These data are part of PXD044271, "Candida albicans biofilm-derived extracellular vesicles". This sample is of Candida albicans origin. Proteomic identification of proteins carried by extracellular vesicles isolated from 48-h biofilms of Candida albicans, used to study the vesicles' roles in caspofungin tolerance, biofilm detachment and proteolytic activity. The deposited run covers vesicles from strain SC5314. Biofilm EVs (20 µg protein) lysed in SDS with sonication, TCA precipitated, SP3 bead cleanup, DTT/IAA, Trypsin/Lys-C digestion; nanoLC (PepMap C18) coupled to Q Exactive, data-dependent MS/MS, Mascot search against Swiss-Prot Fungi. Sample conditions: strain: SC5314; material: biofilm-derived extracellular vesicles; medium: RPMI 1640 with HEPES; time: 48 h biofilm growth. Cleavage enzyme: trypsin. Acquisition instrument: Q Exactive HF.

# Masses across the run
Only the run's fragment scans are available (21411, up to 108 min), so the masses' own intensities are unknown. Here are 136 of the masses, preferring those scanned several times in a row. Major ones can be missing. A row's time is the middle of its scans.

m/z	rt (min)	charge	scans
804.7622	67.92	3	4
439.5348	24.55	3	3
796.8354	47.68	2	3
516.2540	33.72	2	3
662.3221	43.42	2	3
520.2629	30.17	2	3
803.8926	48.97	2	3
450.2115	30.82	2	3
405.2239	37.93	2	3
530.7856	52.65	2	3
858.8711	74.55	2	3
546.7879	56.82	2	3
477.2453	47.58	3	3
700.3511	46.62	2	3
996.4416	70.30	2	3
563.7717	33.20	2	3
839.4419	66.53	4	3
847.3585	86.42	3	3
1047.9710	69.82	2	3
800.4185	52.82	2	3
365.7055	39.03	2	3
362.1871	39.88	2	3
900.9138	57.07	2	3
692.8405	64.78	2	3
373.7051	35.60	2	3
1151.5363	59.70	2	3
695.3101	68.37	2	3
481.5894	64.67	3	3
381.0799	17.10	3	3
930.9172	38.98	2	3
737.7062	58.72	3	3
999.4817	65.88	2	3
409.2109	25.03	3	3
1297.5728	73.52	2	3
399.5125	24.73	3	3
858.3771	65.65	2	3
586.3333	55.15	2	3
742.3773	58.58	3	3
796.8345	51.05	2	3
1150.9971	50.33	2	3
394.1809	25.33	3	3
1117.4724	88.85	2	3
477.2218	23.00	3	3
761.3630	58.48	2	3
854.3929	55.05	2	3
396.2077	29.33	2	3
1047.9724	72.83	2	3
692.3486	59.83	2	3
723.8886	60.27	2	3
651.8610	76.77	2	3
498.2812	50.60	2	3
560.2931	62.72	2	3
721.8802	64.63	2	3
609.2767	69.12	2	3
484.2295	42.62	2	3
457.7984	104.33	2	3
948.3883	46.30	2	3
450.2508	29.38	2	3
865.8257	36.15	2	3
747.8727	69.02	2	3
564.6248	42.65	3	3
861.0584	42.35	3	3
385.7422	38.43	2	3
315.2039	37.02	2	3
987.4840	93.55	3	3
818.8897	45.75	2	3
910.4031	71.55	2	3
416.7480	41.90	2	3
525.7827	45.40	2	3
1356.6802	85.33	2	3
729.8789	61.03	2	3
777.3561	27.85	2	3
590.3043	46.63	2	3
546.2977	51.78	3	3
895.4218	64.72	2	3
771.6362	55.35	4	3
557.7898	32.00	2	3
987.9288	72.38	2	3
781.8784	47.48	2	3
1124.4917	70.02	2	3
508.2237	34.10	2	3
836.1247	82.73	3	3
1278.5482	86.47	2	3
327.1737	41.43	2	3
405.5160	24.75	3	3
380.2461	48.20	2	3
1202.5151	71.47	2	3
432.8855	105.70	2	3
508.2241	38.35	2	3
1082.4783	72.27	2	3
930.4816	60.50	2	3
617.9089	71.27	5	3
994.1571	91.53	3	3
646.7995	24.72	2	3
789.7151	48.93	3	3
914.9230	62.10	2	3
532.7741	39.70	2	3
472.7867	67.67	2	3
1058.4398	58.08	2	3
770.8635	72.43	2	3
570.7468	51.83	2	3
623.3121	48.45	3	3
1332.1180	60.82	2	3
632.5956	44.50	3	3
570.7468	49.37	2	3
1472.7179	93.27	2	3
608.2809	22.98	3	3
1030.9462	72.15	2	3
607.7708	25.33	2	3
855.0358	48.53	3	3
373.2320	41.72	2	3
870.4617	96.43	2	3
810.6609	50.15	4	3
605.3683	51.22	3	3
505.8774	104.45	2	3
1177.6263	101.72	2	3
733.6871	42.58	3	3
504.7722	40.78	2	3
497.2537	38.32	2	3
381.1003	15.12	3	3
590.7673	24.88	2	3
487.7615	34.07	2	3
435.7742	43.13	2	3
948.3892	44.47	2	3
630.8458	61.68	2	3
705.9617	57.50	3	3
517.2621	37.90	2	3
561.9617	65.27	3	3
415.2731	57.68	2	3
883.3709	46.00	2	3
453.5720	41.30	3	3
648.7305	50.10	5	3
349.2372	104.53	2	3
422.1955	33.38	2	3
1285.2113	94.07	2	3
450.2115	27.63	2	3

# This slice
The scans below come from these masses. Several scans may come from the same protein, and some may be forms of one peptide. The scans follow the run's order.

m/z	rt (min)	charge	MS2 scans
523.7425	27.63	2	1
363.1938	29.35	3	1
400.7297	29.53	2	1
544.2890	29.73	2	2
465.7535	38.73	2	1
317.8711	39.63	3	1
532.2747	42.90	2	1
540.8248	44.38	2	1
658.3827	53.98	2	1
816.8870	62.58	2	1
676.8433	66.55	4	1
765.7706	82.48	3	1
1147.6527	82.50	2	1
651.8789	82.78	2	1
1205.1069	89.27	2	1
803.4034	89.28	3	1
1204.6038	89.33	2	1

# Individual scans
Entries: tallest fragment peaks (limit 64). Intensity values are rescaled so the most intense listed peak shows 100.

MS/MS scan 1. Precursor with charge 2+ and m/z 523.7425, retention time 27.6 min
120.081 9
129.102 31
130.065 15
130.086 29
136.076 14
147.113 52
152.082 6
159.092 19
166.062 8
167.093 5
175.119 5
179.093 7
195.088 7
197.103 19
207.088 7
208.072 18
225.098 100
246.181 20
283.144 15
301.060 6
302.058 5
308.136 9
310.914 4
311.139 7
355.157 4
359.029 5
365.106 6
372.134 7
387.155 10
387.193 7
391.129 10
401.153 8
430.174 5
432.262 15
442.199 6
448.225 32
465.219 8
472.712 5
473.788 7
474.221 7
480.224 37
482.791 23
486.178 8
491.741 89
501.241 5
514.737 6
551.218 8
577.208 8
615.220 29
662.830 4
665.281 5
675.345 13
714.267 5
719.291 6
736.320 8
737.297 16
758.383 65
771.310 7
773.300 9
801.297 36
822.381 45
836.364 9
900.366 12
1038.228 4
Best match: SHM[+15.9949]NEWVK 90%
Source protein: Alpha-1,4 glucan phosphorylase (GPH1, A0A1D8PQQ3)
Peak annotations: y1-H2O = 129.102 | y1-NH3 = 130.086 | y1 = 147.113 | immonium W = 159.092 | a2 = 197.103 | b2-H2O = 207.088 | b2 = 225.098 | y2 = 246.181 | b3-CH4SO = 308.136 | b3 = 372.134 | M[+15.9949]NE internal = 391.129 | b6++ = 401.153 | NEW internal = 430.174 | y3 = 432.262 | y7-CH4SO++ = 448.225 | y7++ = 480.224 | b4 = 486.178 | parent-CH4SO++ = 491.741 | parent-H2O++ = 514.737 | b5-CH4SO = 551.218 | M[+15.9949]NEW internal = 577.208 | b5 = 615.220 | y5 = 675.345 | b6-CH4SO = 737.297 | y6-CH4SO = 758.383 | a6 = 773.300 | b6 = 801.297 | y6 = 822.381 | b7-CH4SO = 836.364 | b7 = 900.366

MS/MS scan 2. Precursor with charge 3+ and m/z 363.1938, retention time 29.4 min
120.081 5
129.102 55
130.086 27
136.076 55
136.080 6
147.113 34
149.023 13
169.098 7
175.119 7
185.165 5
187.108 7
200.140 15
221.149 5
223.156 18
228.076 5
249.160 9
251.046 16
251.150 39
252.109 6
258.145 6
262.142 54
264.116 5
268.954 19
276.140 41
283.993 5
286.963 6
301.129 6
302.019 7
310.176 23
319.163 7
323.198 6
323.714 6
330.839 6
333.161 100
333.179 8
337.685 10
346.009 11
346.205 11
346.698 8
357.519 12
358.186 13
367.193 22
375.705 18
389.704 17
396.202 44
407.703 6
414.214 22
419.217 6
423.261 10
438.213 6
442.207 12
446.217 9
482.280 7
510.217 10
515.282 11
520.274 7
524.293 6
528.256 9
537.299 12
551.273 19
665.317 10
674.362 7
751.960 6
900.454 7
Best match: HLYHNLYK 99%
Source protein: Large ribosomal subunit protein eL19 (RPL19A, A0A1D8PK40)
Peak annotations: y1-H2O = 129.102 | y1-NH3 = 130.086 | immonium Y = 136.076 | y1 = 147.113 | a2 = 223.156 | b2 = 251.150 | HN internal = 252.109 | b4++ = 276.140 | YH internal = 301.129 | y2 = 310.176 | b5++ = 333.161 | y5++ = 337.685 | parent-NH3+++ = 357.519 | b6++ = 389.704 | b3-H2O = 396.202 | b3 = 414.214 | y6++ = 419.217 | y3 = 423.261 | y4-NH3 = 520.274 | LYHN internal = 528.256 | y4 = 537.299 | b4 = 551.273 | b5 = 665.317 | y5 = 674.362

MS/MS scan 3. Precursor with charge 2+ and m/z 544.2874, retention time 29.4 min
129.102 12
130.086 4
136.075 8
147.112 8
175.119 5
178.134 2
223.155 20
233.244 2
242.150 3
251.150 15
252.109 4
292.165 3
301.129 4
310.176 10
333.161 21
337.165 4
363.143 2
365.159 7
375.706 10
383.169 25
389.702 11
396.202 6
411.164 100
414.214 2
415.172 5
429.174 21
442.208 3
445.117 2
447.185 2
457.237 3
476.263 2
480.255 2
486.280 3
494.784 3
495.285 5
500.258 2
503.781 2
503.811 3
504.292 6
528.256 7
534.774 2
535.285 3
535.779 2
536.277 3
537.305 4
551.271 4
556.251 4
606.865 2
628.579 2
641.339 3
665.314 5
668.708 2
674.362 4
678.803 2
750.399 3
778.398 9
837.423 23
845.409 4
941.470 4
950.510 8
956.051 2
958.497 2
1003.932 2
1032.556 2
Same neutral mass as scan 2, in a different charge state and at about the same time. Recurring here: that scan's b4, b5, b5++, b6++, y1, y2, y4 and y5.
Best match: HLYHNLYK 99%
Source protein: Large ribosomal subunit protein eL19 (RPL19A, A0A1D8PK40)
Peak annotations: y1-H2O = 129.102 | y1-NH3 = 130.086 | immonium Y = 136.075 | y1 = 147.112 | a2 = 223.155 | b2 = 251.150 | y2-H2O = 292.165 | y2 = 310.176 | b5++ = 333.161 | b6++ = 389.702 | b3-H2O = 396.202 | b3 = 414.214 | YHN internal = 415.172 | LYHN internal = 528.256 | parent-H2O++ = 535.285 | parent-NH3++ = 535.779 | parent-NH3++ iso1 = 536.277 | y4 = 537.305 | b4 = 551.271 | b5 = 665.314 | y5 = 674.362 | a6 = 750.399 | b6 = 778.398 | y6 = 837.423 | y7 = 950.510

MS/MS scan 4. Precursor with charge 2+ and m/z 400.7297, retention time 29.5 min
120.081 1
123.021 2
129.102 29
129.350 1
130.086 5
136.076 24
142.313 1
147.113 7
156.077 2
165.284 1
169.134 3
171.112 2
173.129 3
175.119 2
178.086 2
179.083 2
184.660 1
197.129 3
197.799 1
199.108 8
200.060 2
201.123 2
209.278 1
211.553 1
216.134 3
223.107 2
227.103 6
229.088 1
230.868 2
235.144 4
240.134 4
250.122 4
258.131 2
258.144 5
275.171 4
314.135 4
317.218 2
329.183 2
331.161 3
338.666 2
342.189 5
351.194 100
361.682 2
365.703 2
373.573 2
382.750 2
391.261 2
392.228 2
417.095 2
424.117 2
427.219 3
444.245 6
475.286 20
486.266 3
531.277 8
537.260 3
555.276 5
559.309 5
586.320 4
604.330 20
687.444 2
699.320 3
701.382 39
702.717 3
Best match: VPESLQK 95%
Source protein: Alpha-1,4 glucan phosphorylase (GPH1, A0A1D8PQQ3)
Peak annotations: y1-H2O = 129.102 | y1-NH3 = 130.086 | y1 = 147.113 | a2 = 169.134 | SL-CO internal = 173.129 | b2 = 197.129 | PE-CO internal = 199.108 | SL internal = 201.123 | PE internal = 227.103 | y2-NH3 = 258.144 | y2 = 275.171 | PES internal = 314.135 | SLQ internal = 329.183 | y6-H2O++ = 342.189 | y6++ = 351.194 | PESL internal = 427.219 | y4 = 475.286 | PESLQ internal = 555.276 | y5-H2O = 586.320 | y5 = 604.330 | y6 = 701.382

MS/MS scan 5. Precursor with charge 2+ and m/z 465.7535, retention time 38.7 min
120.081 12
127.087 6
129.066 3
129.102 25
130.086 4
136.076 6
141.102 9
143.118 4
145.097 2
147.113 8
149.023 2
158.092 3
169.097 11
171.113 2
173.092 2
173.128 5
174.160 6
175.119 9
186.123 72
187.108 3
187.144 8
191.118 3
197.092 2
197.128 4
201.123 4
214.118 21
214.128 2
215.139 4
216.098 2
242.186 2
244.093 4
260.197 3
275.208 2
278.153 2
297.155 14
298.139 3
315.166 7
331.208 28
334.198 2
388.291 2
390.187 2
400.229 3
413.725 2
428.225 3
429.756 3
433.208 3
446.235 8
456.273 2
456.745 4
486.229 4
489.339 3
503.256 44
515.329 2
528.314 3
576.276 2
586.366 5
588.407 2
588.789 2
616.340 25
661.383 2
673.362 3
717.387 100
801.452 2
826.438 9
Best match: NVTIGN[+0.9840]GVR 99%
Source protein: mannose-1-phosphate guanylyltransferase (PSA2, Q5AL34)
Peak annotations: IG-CO internal = 143.118 | y1-NH3 = 158.092 | IG internal = 171.113 | VT-CO internal = 173.128 | y1 = 175.119 | a2 = 186.123 | TI-CO internal = 187.144 | b2-NH3 = 197.092 | TI-H2O internal = 197.128 | VT internal = 201.123 | b2 = 214.118 | TI internal = 215.139 | b3-H2O = 297.155 | b3-NH3 = 298.139 | b3 = 315.166 | y3 = 331.208 | y4-H2O = 428.225 | y4 = 446.235 | parent-H2O++ = 456.745 | y5-NH3 = 486.229 | y5 = 503.256 | y6 = 616.340 | y7 = 717.387

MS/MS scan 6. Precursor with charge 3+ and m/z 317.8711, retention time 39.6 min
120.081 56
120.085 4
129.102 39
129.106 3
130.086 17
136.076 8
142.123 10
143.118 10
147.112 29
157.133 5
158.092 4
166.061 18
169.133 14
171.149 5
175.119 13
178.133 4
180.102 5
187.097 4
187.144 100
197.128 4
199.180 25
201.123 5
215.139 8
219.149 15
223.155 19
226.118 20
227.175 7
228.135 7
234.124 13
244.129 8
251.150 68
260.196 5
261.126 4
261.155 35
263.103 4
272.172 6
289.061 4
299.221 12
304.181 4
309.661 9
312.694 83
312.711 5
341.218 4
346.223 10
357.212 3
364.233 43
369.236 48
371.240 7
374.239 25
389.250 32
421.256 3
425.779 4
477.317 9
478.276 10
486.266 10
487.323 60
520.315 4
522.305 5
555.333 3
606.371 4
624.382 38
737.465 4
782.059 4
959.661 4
Best match: TIIHLINK 99%
Source protein: Alpha-1,4 glucan phosphorylase (GPH1, A0A1D8PQQ3)
Peak annotations: y1-H2O = 129.102 | y1-NH3 = 130.086 | y1 = 147.112 | a2 = 187.144 | b2-H2O = 197.128 | II-CO internal = 199.180 | b2 = 215.139 | IH-CO internal = 223.155 | II internal = 227.175 | IN internal = 228.135 | y2-NH3 = 244.129 | IH internal = 251.150 | y2 = 261.155 | y5-NH3++ = 304.181 | y5++ = 312.694 | LIN internal = 341.218 | y3-NH3 = 357.212 | IIH internal = 364.233 | y6++ = 369.236 | y3 = 374.239 | y7++ = 425.779 | IIHL internal = 477.317 | HLIN internal = 478.276 | y4 = 487.323 | y5 = 624.382 | y6 = 737.465

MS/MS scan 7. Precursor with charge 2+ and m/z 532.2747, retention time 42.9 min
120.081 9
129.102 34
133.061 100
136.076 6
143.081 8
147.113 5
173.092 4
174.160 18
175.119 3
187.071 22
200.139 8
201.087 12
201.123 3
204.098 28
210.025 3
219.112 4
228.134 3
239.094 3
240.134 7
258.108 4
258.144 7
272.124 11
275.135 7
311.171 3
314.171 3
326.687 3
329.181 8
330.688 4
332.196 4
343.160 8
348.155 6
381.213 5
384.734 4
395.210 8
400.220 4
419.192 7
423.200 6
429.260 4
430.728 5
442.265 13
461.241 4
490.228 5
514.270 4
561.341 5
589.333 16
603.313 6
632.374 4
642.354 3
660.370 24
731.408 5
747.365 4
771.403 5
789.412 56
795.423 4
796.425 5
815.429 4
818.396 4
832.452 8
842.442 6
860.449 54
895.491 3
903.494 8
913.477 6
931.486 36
Best match: KEALFAEAAN 99%
Source protein: Large ribosomal subunit protein eL19 (RPL19A, A0A1D8PK40)
Peak annotations: immonium F = 120.081 | y1 = 133.061 | AA internal = 143.081 | EA-CO internal = 173.092 | y2-NH3 = 187.071 | EA internal = 201.087 | y2 = 204.098 | FA internal = 219.112 | b2-H2O = 240.134 | y3-NH3 = 258.108 | b2 = 258.144 | AEA internal = 272.124 | y3 = 275.135 | b3-H2O = 311.171 | EAL internal = 314.171 | b3 = 329.181 | b6++ = 330.688 | ALF internal = 332.196 | AEAA internal = 343.160 | FAE internal = 348.155 | b7++ = 395.210 | FAEA internal = 419.192 | b8++ = 430.728 | b4 = 442.265 | EALF internal = 461.241 | a5 = 561.341 | b5 = 589.333 | a6 = 632.374 | b6-H2O = 642.354 | b6 = 660.370 | b7-H2O = 771.403 | b7 = 789.412 | a8 = 832.452 | b8-H2O = 842.442 | b8 = 860.449 | a9 = 903.494 | b9-H2O = 913.477 | b9 = 931.486

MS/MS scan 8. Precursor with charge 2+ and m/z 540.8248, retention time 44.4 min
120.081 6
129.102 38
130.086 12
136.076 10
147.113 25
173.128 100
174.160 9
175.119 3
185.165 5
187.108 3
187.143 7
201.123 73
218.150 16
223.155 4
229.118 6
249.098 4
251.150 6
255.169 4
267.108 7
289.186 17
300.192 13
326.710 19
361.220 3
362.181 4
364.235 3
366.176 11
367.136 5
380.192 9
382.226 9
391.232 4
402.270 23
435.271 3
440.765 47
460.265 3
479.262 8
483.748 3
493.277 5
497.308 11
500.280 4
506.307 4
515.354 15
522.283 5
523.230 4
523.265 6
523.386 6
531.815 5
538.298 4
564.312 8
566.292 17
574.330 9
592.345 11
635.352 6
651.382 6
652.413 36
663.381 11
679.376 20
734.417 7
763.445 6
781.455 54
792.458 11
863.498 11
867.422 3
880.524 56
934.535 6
Best match: SLVEHIIAAK 99%
Source protein: Large ribosomal subunit protein eL19 (RPL19A, A0A1D8PK40)
Peak annotations: y1-H2O = 129.102 | y1-NH3 = 130.086 | y1 = 147.113 | a2 = 173.128 | b2 = 201.123 | y2 = 218.150 | HI-CO internal = 223.155 | VE internal = 229.118 | EH-H2O internal = 249.098 | HI internal = 251.150 | EH internal = 267.108 | y3 = 289.186 | b3 = 300.192 | y6++ = 326.710 | EHI-H2O internal = 362.181 | HII internal = 364.235 | VEH internal = 366.176 | EHI internal = 380.192 | y7-H2O++ = 382.226 | y7++ = 391.232 | y4 = 402.270 | HIIA internal = 435.271 | y8++ = 440.765 | LVEH internal = 479.262 | EHII internal = 493.277 | y9++ = 497.308 | y5 = 515.354 | parent-H2O++ = 531.815 | a5 = 538.298 | b5 = 566.292 | a6 = 651.382 | y6 = 652.413 | b6 = 679.376 | y7-H2O = 763.445 | y7 = 781.455 | b7 = 792.458 | b8 = 863.498 | y8 = 880.524 | b9 = 934.535

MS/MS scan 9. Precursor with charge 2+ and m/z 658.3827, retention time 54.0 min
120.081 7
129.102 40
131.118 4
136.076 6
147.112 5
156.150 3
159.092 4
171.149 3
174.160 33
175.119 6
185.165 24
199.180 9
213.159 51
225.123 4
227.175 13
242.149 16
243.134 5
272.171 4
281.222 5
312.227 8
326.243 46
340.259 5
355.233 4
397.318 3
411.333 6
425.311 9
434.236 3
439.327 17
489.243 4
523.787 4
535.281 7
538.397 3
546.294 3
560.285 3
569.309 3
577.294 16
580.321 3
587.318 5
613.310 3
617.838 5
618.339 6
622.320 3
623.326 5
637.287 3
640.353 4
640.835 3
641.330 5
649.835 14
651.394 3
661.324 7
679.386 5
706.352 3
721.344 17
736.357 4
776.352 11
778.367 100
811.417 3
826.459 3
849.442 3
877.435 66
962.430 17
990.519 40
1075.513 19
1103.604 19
Best match: VLILVGGETTGTR 99%
Source protein: mannose-1-phosphate guanylyltransferase (PSA2, Q5AL34)
Peak annotations: y1 = 175.119 | a2 = 185.165 | LI-CO internal = 199.180 | b2 = 213.159 | LI internal = 227.175 | b3 = 326.243 | LIL internal = 340.259 | a4 = 411.333 | y4 = 434.236 | b4 = 439.327 | y5 = 535.281 | b5 = 538.397 | y7 = 721.344 | y8 = 778.367 | y9 = 877.435 | y10 = 990.519 | y11 = 1103.604

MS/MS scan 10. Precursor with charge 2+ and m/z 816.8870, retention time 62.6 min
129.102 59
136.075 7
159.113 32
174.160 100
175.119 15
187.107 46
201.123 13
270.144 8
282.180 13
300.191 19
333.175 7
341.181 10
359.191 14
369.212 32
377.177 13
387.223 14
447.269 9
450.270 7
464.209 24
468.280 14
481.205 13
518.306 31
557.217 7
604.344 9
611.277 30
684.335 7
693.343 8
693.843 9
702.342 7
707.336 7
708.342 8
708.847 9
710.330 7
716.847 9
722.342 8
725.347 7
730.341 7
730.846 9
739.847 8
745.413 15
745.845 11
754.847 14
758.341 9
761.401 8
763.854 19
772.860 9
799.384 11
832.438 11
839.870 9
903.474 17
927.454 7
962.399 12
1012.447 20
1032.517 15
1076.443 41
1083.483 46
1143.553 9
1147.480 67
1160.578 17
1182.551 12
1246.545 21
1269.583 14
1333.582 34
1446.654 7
Best match: SVLSVANM[+15.9949]GFFSSDR 99%
Source protein: Alpha-1,4 glucan phosphorylase (GPH1, A0A1D8PQQ3)
Peak annotations: a2 = 159.113 | y1 = 175.119 | b2 = 187.107 | b3-H2O = 282.180 | b3 = 300.191 | b4-H2O = 369.212 | y3 = 377.177 | b4 = 387.223 | y4 = 464.209 | b5-H2O = 468.280 | y5 = 611.277 | y6 = 758.341 | y8 = 962.399 | y9-CH4SO = 1012.447 | y9 = 1076.443 | y10-CH4SO = 1083.483 | y10 = 1147.480 | y11-CH4SO = 1182.551 | y11 = 1246.545 | y12-CH4SO = 1269.583 | y12 = 1333.582 | y13 = 1446.654

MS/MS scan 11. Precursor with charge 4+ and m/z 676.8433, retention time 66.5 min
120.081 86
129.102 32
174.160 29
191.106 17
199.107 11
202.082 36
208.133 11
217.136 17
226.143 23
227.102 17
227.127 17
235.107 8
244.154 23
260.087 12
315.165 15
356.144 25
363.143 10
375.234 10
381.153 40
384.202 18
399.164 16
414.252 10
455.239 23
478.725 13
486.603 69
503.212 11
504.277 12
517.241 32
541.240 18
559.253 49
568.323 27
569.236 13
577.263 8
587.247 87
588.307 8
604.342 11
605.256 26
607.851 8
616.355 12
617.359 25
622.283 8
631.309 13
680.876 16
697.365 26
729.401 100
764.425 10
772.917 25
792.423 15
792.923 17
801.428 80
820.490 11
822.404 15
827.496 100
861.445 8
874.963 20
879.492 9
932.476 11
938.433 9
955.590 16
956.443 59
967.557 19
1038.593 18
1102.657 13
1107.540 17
Best match: VFHAIESGDFGSPEEFKPLIESIR 99%
Source protein: Alpha-1,4 glucan phosphorylase (GPH1, A0A1D8PQQ3)
Peak annotations: immonium F = 120.081 | PE-CO internal = 199.107 | PE internal = 227.102 | SGD internal = 260.087 | PEE internal = 356.144 | y3 = 375.234 | b3 = 384.202 | y7++ = 414.252 | b4 = 455.239 | b9++ = 478.725 | y12+++ = 486.603 | PEEF internal = 503.212 | y4 = 504.277 | b5 = 568.323 | y10++ = 616.355 | y5 = 617.359 | PEEFK internal = 631.309 | y11++ = 680.876 | b6 = 697.365 | y12++ = 729.401 | y13++ = 772.917 | y14-H2O++ = 792.423 | y14-H2O++ iso1 = 792.923 | y14++ = 801.428 | y7 = 827.496 | y15++ = 874.963 | y16++ = 932.476 | b9-H2O = 938.433 | y8 = 955.590 | b9 = 956.443 | y9 = 1102.657

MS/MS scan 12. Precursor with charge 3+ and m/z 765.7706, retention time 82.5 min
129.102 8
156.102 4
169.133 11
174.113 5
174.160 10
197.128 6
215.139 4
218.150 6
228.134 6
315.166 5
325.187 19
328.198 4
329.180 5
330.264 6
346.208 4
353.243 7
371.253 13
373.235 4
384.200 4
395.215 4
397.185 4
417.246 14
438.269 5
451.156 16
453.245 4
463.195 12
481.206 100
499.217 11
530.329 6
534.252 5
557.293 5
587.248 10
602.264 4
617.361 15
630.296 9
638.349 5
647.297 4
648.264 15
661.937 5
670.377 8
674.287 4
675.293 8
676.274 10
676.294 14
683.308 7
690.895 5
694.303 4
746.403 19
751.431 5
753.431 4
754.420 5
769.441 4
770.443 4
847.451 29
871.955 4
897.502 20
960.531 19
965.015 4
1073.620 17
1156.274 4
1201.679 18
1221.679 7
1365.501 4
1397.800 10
Best match: LSAGVELVQPVQILTESIAQAK at M+1 99%
Source protein: mannose-1-phosphate guanylyltransferase (PSA2, Q5AL34)
Peak annotations: y1-H2O = 129.102 | y2 = 218.150 | AGV internal = 228.134 | SAGV internal = 315.166 | VQP internal = 325.187 | y3-H2O = 328.198 | b4 = 329.180 | y3 = 346.208 | y4 = 417.246 | LVQP internal = 438.269 | QPVQ internal = 453.245 | y5 = 530.329 | b6 = 557.293 | y6 = 617.361 | b7 = 670.377 | y13-NH3++ = 690.895 | y7 = 746.403 | b8-H2O = 751.431 | y14-H2O++ = 754.420 | b8 = 769.441 | b8 iso1 = 770.443 | y8 = 847.451 | b9 = 897.502 | y9 = 960.531 | y10 = 1073.620 | y11 = 1201.679 | b12 = 1221.679 | y13 = 1397.800

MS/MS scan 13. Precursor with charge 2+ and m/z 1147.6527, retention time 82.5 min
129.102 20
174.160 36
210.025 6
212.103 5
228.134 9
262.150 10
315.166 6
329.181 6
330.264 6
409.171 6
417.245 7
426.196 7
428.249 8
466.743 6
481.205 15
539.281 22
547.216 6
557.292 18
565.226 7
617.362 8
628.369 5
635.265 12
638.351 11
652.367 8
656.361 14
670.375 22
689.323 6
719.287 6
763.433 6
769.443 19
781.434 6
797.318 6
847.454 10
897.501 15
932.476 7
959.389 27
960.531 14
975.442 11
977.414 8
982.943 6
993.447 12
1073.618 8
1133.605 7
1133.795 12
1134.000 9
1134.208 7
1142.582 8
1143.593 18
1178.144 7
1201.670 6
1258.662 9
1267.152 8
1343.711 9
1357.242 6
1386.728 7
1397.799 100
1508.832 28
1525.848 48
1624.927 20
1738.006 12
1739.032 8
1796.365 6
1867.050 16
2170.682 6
Best match: LSAGVELVQPVQILTESIAQAK 99%
Source protein: mannose-1-phosphate guanylyltransferase (PSA2, Q5AL34)
Peak annotations: y1-H2O = 129.102 | VQ internal = 228.134 | SAGV internal = 315.166 | b4 = 329.181 | y4 = 417.245 | b5 = 428.249 | b6-H2O = 539.281 | b6 = 557.292 | y6 = 617.362 | b7-H2O = 652.367 | b7 = 670.375 | y14++ = 763.433 | b8 = 769.443 | y8 = 847.454 | b9 = 897.501 | y9 = 960.531 | y10 = 1073.618 | y11 = 1201.670 | y13 = 1397.799 | y14-NH3 = 1508.832 | y14 = 1525.848 | y15 = 1624.927 | y16 = 1738.006 | y17 = 1867.050

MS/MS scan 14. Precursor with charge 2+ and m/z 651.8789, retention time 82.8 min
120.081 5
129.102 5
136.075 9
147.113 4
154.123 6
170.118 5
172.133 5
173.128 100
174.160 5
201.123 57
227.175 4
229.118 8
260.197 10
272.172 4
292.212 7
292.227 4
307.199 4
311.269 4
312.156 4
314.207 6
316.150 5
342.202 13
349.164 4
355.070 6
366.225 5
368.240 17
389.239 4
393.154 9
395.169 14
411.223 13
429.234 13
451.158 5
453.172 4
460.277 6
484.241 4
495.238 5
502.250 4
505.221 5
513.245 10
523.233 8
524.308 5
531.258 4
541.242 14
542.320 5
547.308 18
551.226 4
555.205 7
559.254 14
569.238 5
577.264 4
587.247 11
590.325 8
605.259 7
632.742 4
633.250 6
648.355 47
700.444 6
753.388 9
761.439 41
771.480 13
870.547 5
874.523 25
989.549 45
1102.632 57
Best match: SILDLLTSAEIK 99%
Source protein: mannose-1-phosphate guanylyltransferase (PSA2, Q5AL34)
Peak annotations: y1-H2O = 129.102 | y1 = 147.113 | a2 = 173.128 | b2 = 201.123 | IL internal = 227.175 | LD internal = 229.118 | y2 = 260.197 | b3 = 314.207 | ILD internal = 342.202 | y3 = 389.239 | b4-H2O = 411.223 | b4 = 429.234 | y4 = 460.277 | b5-H2O = 524.308 | b5 = 542.320 | y5 = 547.308 | y6 = 648.355 | y7 = 761.439 | y8 = 874.523 | y9 = 989.549 | y10 = 1102.632

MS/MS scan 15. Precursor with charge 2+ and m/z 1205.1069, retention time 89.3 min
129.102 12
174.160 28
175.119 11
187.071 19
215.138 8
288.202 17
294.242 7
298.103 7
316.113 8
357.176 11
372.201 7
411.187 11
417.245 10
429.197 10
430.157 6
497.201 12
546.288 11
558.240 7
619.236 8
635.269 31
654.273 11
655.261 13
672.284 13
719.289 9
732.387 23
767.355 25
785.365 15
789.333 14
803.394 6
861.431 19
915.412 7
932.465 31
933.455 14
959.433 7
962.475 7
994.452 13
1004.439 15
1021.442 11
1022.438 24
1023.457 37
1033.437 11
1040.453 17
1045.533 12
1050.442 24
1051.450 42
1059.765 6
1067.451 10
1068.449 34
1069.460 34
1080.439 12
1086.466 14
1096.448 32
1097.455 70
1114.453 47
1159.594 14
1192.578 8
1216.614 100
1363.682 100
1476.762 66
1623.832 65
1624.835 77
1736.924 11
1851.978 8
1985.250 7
Best match: EIGEENIFLFGNLAESVEEIR at M+1 99%
Source protein: Alpha-1,4 glucan phosphorylase (GPH1, A0A1D8PQQ3)
Peak annotations: y1 = 175.119 | GE internal = 187.071 | a2 = 215.138 | y2 = 288.202 | GEE-H2O internal = 298.103 | GEE internal = 316.113 | ENI internal = 357.176 | b4-H2O = 411.187 | y3 = 417.245 | b4 = 429.197 | GEEN internal = 430.157 | y4 = 546.288 | b5 = 558.240 | b6-H2O = 654.273 | b6-NH3 = 655.261 | b6 = 672.284 | y6 = 732.387 | b7-H2O = 767.355 | b7 = 785.365 | y7 = 861.431 | b8-NH3 = 915.412 | y8 = 932.465 | y10 = 1159.594 | b10 = 1192.578 | y11 = 1216.614 | y12 = 1363.682 | y14 = 1623.832 | y14 iso1 = 1624.835 | y15 = 1736.924

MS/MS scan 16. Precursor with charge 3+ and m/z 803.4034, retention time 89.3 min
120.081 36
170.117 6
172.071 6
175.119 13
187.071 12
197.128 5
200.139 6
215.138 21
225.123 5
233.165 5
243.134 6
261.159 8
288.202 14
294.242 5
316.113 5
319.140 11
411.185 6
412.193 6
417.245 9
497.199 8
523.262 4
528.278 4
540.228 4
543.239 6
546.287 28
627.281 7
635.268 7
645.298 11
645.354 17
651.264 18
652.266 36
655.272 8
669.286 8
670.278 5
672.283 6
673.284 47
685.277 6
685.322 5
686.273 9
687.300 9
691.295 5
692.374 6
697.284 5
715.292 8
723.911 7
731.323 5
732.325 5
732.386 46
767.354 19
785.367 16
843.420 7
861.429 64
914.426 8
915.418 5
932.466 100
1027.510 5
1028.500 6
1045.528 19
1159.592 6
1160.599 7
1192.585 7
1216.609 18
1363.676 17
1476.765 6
Best match: EIGEENIFLFGNLAESVEEIR 99%
Source protein: Alpha-1,4 glucan phosphorylase (GPH1, A0A1D8PQQ3)
Peak annotations: immonium F = 120.081 | GN internal = 172.071 | y1 = 175.119 | GE internal = 187.071 | a2 = 215.138 | b2-H2O = 225.123 | IF-CO internal = 233.165 | b2 = 243.134 | IF internal = 261.159 | y2 = 288.202 | GEE internal = 316.113 | FGN internal = 319.140 | b4-H2O = 411.185 | y3 = 417.245 | y4-H2O = 528.278 | b5-H2O = 540.228 | y4 = 546.287 | y5 = 645.354 | b6 = 672.283 | y6 = 732.386 | b7-H2O = 767.354 | b7 = 785.367 | y7-H2O = 843.420 | y7 = 861.429 | b8-H2O = 914.426 | y8 = 932.466 | b9-H2O = 1027.510 | b9-NH3 = 1028.500 | y10 = 1159.592 | y10 iso1 = 1160.599 | b10 = 1192.585 | y11 = 1216.609

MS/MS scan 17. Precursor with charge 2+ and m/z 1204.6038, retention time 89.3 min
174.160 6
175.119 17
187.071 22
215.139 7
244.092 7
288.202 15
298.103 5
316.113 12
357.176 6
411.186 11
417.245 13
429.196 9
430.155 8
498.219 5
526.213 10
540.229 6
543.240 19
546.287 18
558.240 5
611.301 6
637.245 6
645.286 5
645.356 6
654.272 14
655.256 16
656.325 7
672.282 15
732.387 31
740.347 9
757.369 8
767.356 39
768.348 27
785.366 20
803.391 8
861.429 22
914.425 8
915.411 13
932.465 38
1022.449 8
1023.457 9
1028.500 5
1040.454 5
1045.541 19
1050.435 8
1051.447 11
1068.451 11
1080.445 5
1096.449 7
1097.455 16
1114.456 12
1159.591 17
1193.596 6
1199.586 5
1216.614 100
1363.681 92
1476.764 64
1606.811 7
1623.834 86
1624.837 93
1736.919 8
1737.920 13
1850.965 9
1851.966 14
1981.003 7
Same neutral mass as scan 16, in a different charge state and at about the same time. The peaks in common include that scan's y3, y4, y5, y6, y7, y8, y10 and y11.
Best match: EIGEENIFLFGNLAESVEEIR 99%
Source protein: Alpha-1,4 glucan phosphorylase (GPH1, A0A1D8PQQ3)
Peak annotations: y1 = 175.119 | GE internal = 187.071 | a2 = 215.139 | EN internal = 244.092 | y2 = 288.202 | GEE-H2O internal = 298.103 | GEE internal = 316.113 | ENI internal = 357.176 | b4-H2O = 411.186 | y3 = 417.245 | b4 = 429.196 | GEEN internal = 430.155 | b5-H2O = 540.229 | y4 = 546.287 | b5 = 558.240 | y5 = 645.356 | b6-H2O = 654.272 | b6-NH3 = 655.256 | b6 = 672.282 | y6 = 732.387 | a7 = 757.369 | b7-H2O = 767.356 | b7 = 785.366 | y7 = 861.429 | b8-H2O = 914.425 | b8-NH3 = 915.411 | y8 = 932.465 | b9-NH3 = 1028.500 | y9 = 1045.541 | y10 = 1159.591 | y11-NH3 = 1199.586 | y11 = 1216.614 | y12 = 1363.681 | y14-NH3 = 1606.811 | y14 = 1623.834 | y14 iso1 = 1624.837 | y15 = 1736.919 | y15 iso1 = 1737.920 | y16 = 1850.965 | y16 iso1 = 1851.966

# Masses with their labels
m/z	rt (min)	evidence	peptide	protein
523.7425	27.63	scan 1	SHM[+15.9949]NEWVK	GPH1
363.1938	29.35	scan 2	HLYHNLYK	RPL19A
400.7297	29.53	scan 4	VPESLQK	GPH1
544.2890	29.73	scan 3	HLYHNLYK	RPL19A
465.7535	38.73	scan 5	NVTIGN[+0.9840]GVR	PSA2
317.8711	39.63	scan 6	TIIHLINK	GPH1
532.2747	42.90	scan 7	KEALFAEAAN	RPL19A
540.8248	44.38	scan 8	SLVEHIIAAK	RPL19A
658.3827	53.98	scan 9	VLILVGGETTGTR	PSA2
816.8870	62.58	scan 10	SVLSVANM[+15.9949]GFFSSDR	GPH1
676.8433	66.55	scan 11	VFHAIESGDFGSPEEFKPLIESIR	GPH1
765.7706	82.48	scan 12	LSAGVELVQPVQILTESIAQAK at M+1	PSA2
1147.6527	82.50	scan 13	LSAGVELVQPVQILTESIAQAK	PSA2
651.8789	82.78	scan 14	SILDLLTSAEIK	PSA2
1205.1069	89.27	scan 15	EIGEENIFLFGNLAESVEEIR at M+1	GPH1
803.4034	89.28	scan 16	EIGEENIFLFGNLAESVEEIR	GPH1
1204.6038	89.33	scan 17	EIGEENIFLFGNLAESVEEIR	GPH1

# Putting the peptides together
- Scans 1, 4, 6, 10, 11, 15, 16 and 17: 6 peptides of Alpha-1,4 glucan phosphorylase (GPH1, A0A1D8PQQ3). These scans cover residues 679-686, 763-783, 793-823, 860-867 and 869-883 of its 900 residues.
- Scans 2, 3, 7 and 8: 3 peptides of Large ribosomal subunit protein eL19 (RPL19A, A0A1D8PK40). These scans cover residues 118-125, 137-146 and 181-190 of its 190 residues.
- Scans 5, 9, 12, 13 and 14: 4 peptides of mannose-1-phosphate guanylyltransferase (PSA2, Q5AL34). These scans cover residues 5-17, 228-239, 317-338 and 351-359 of its 458 residues.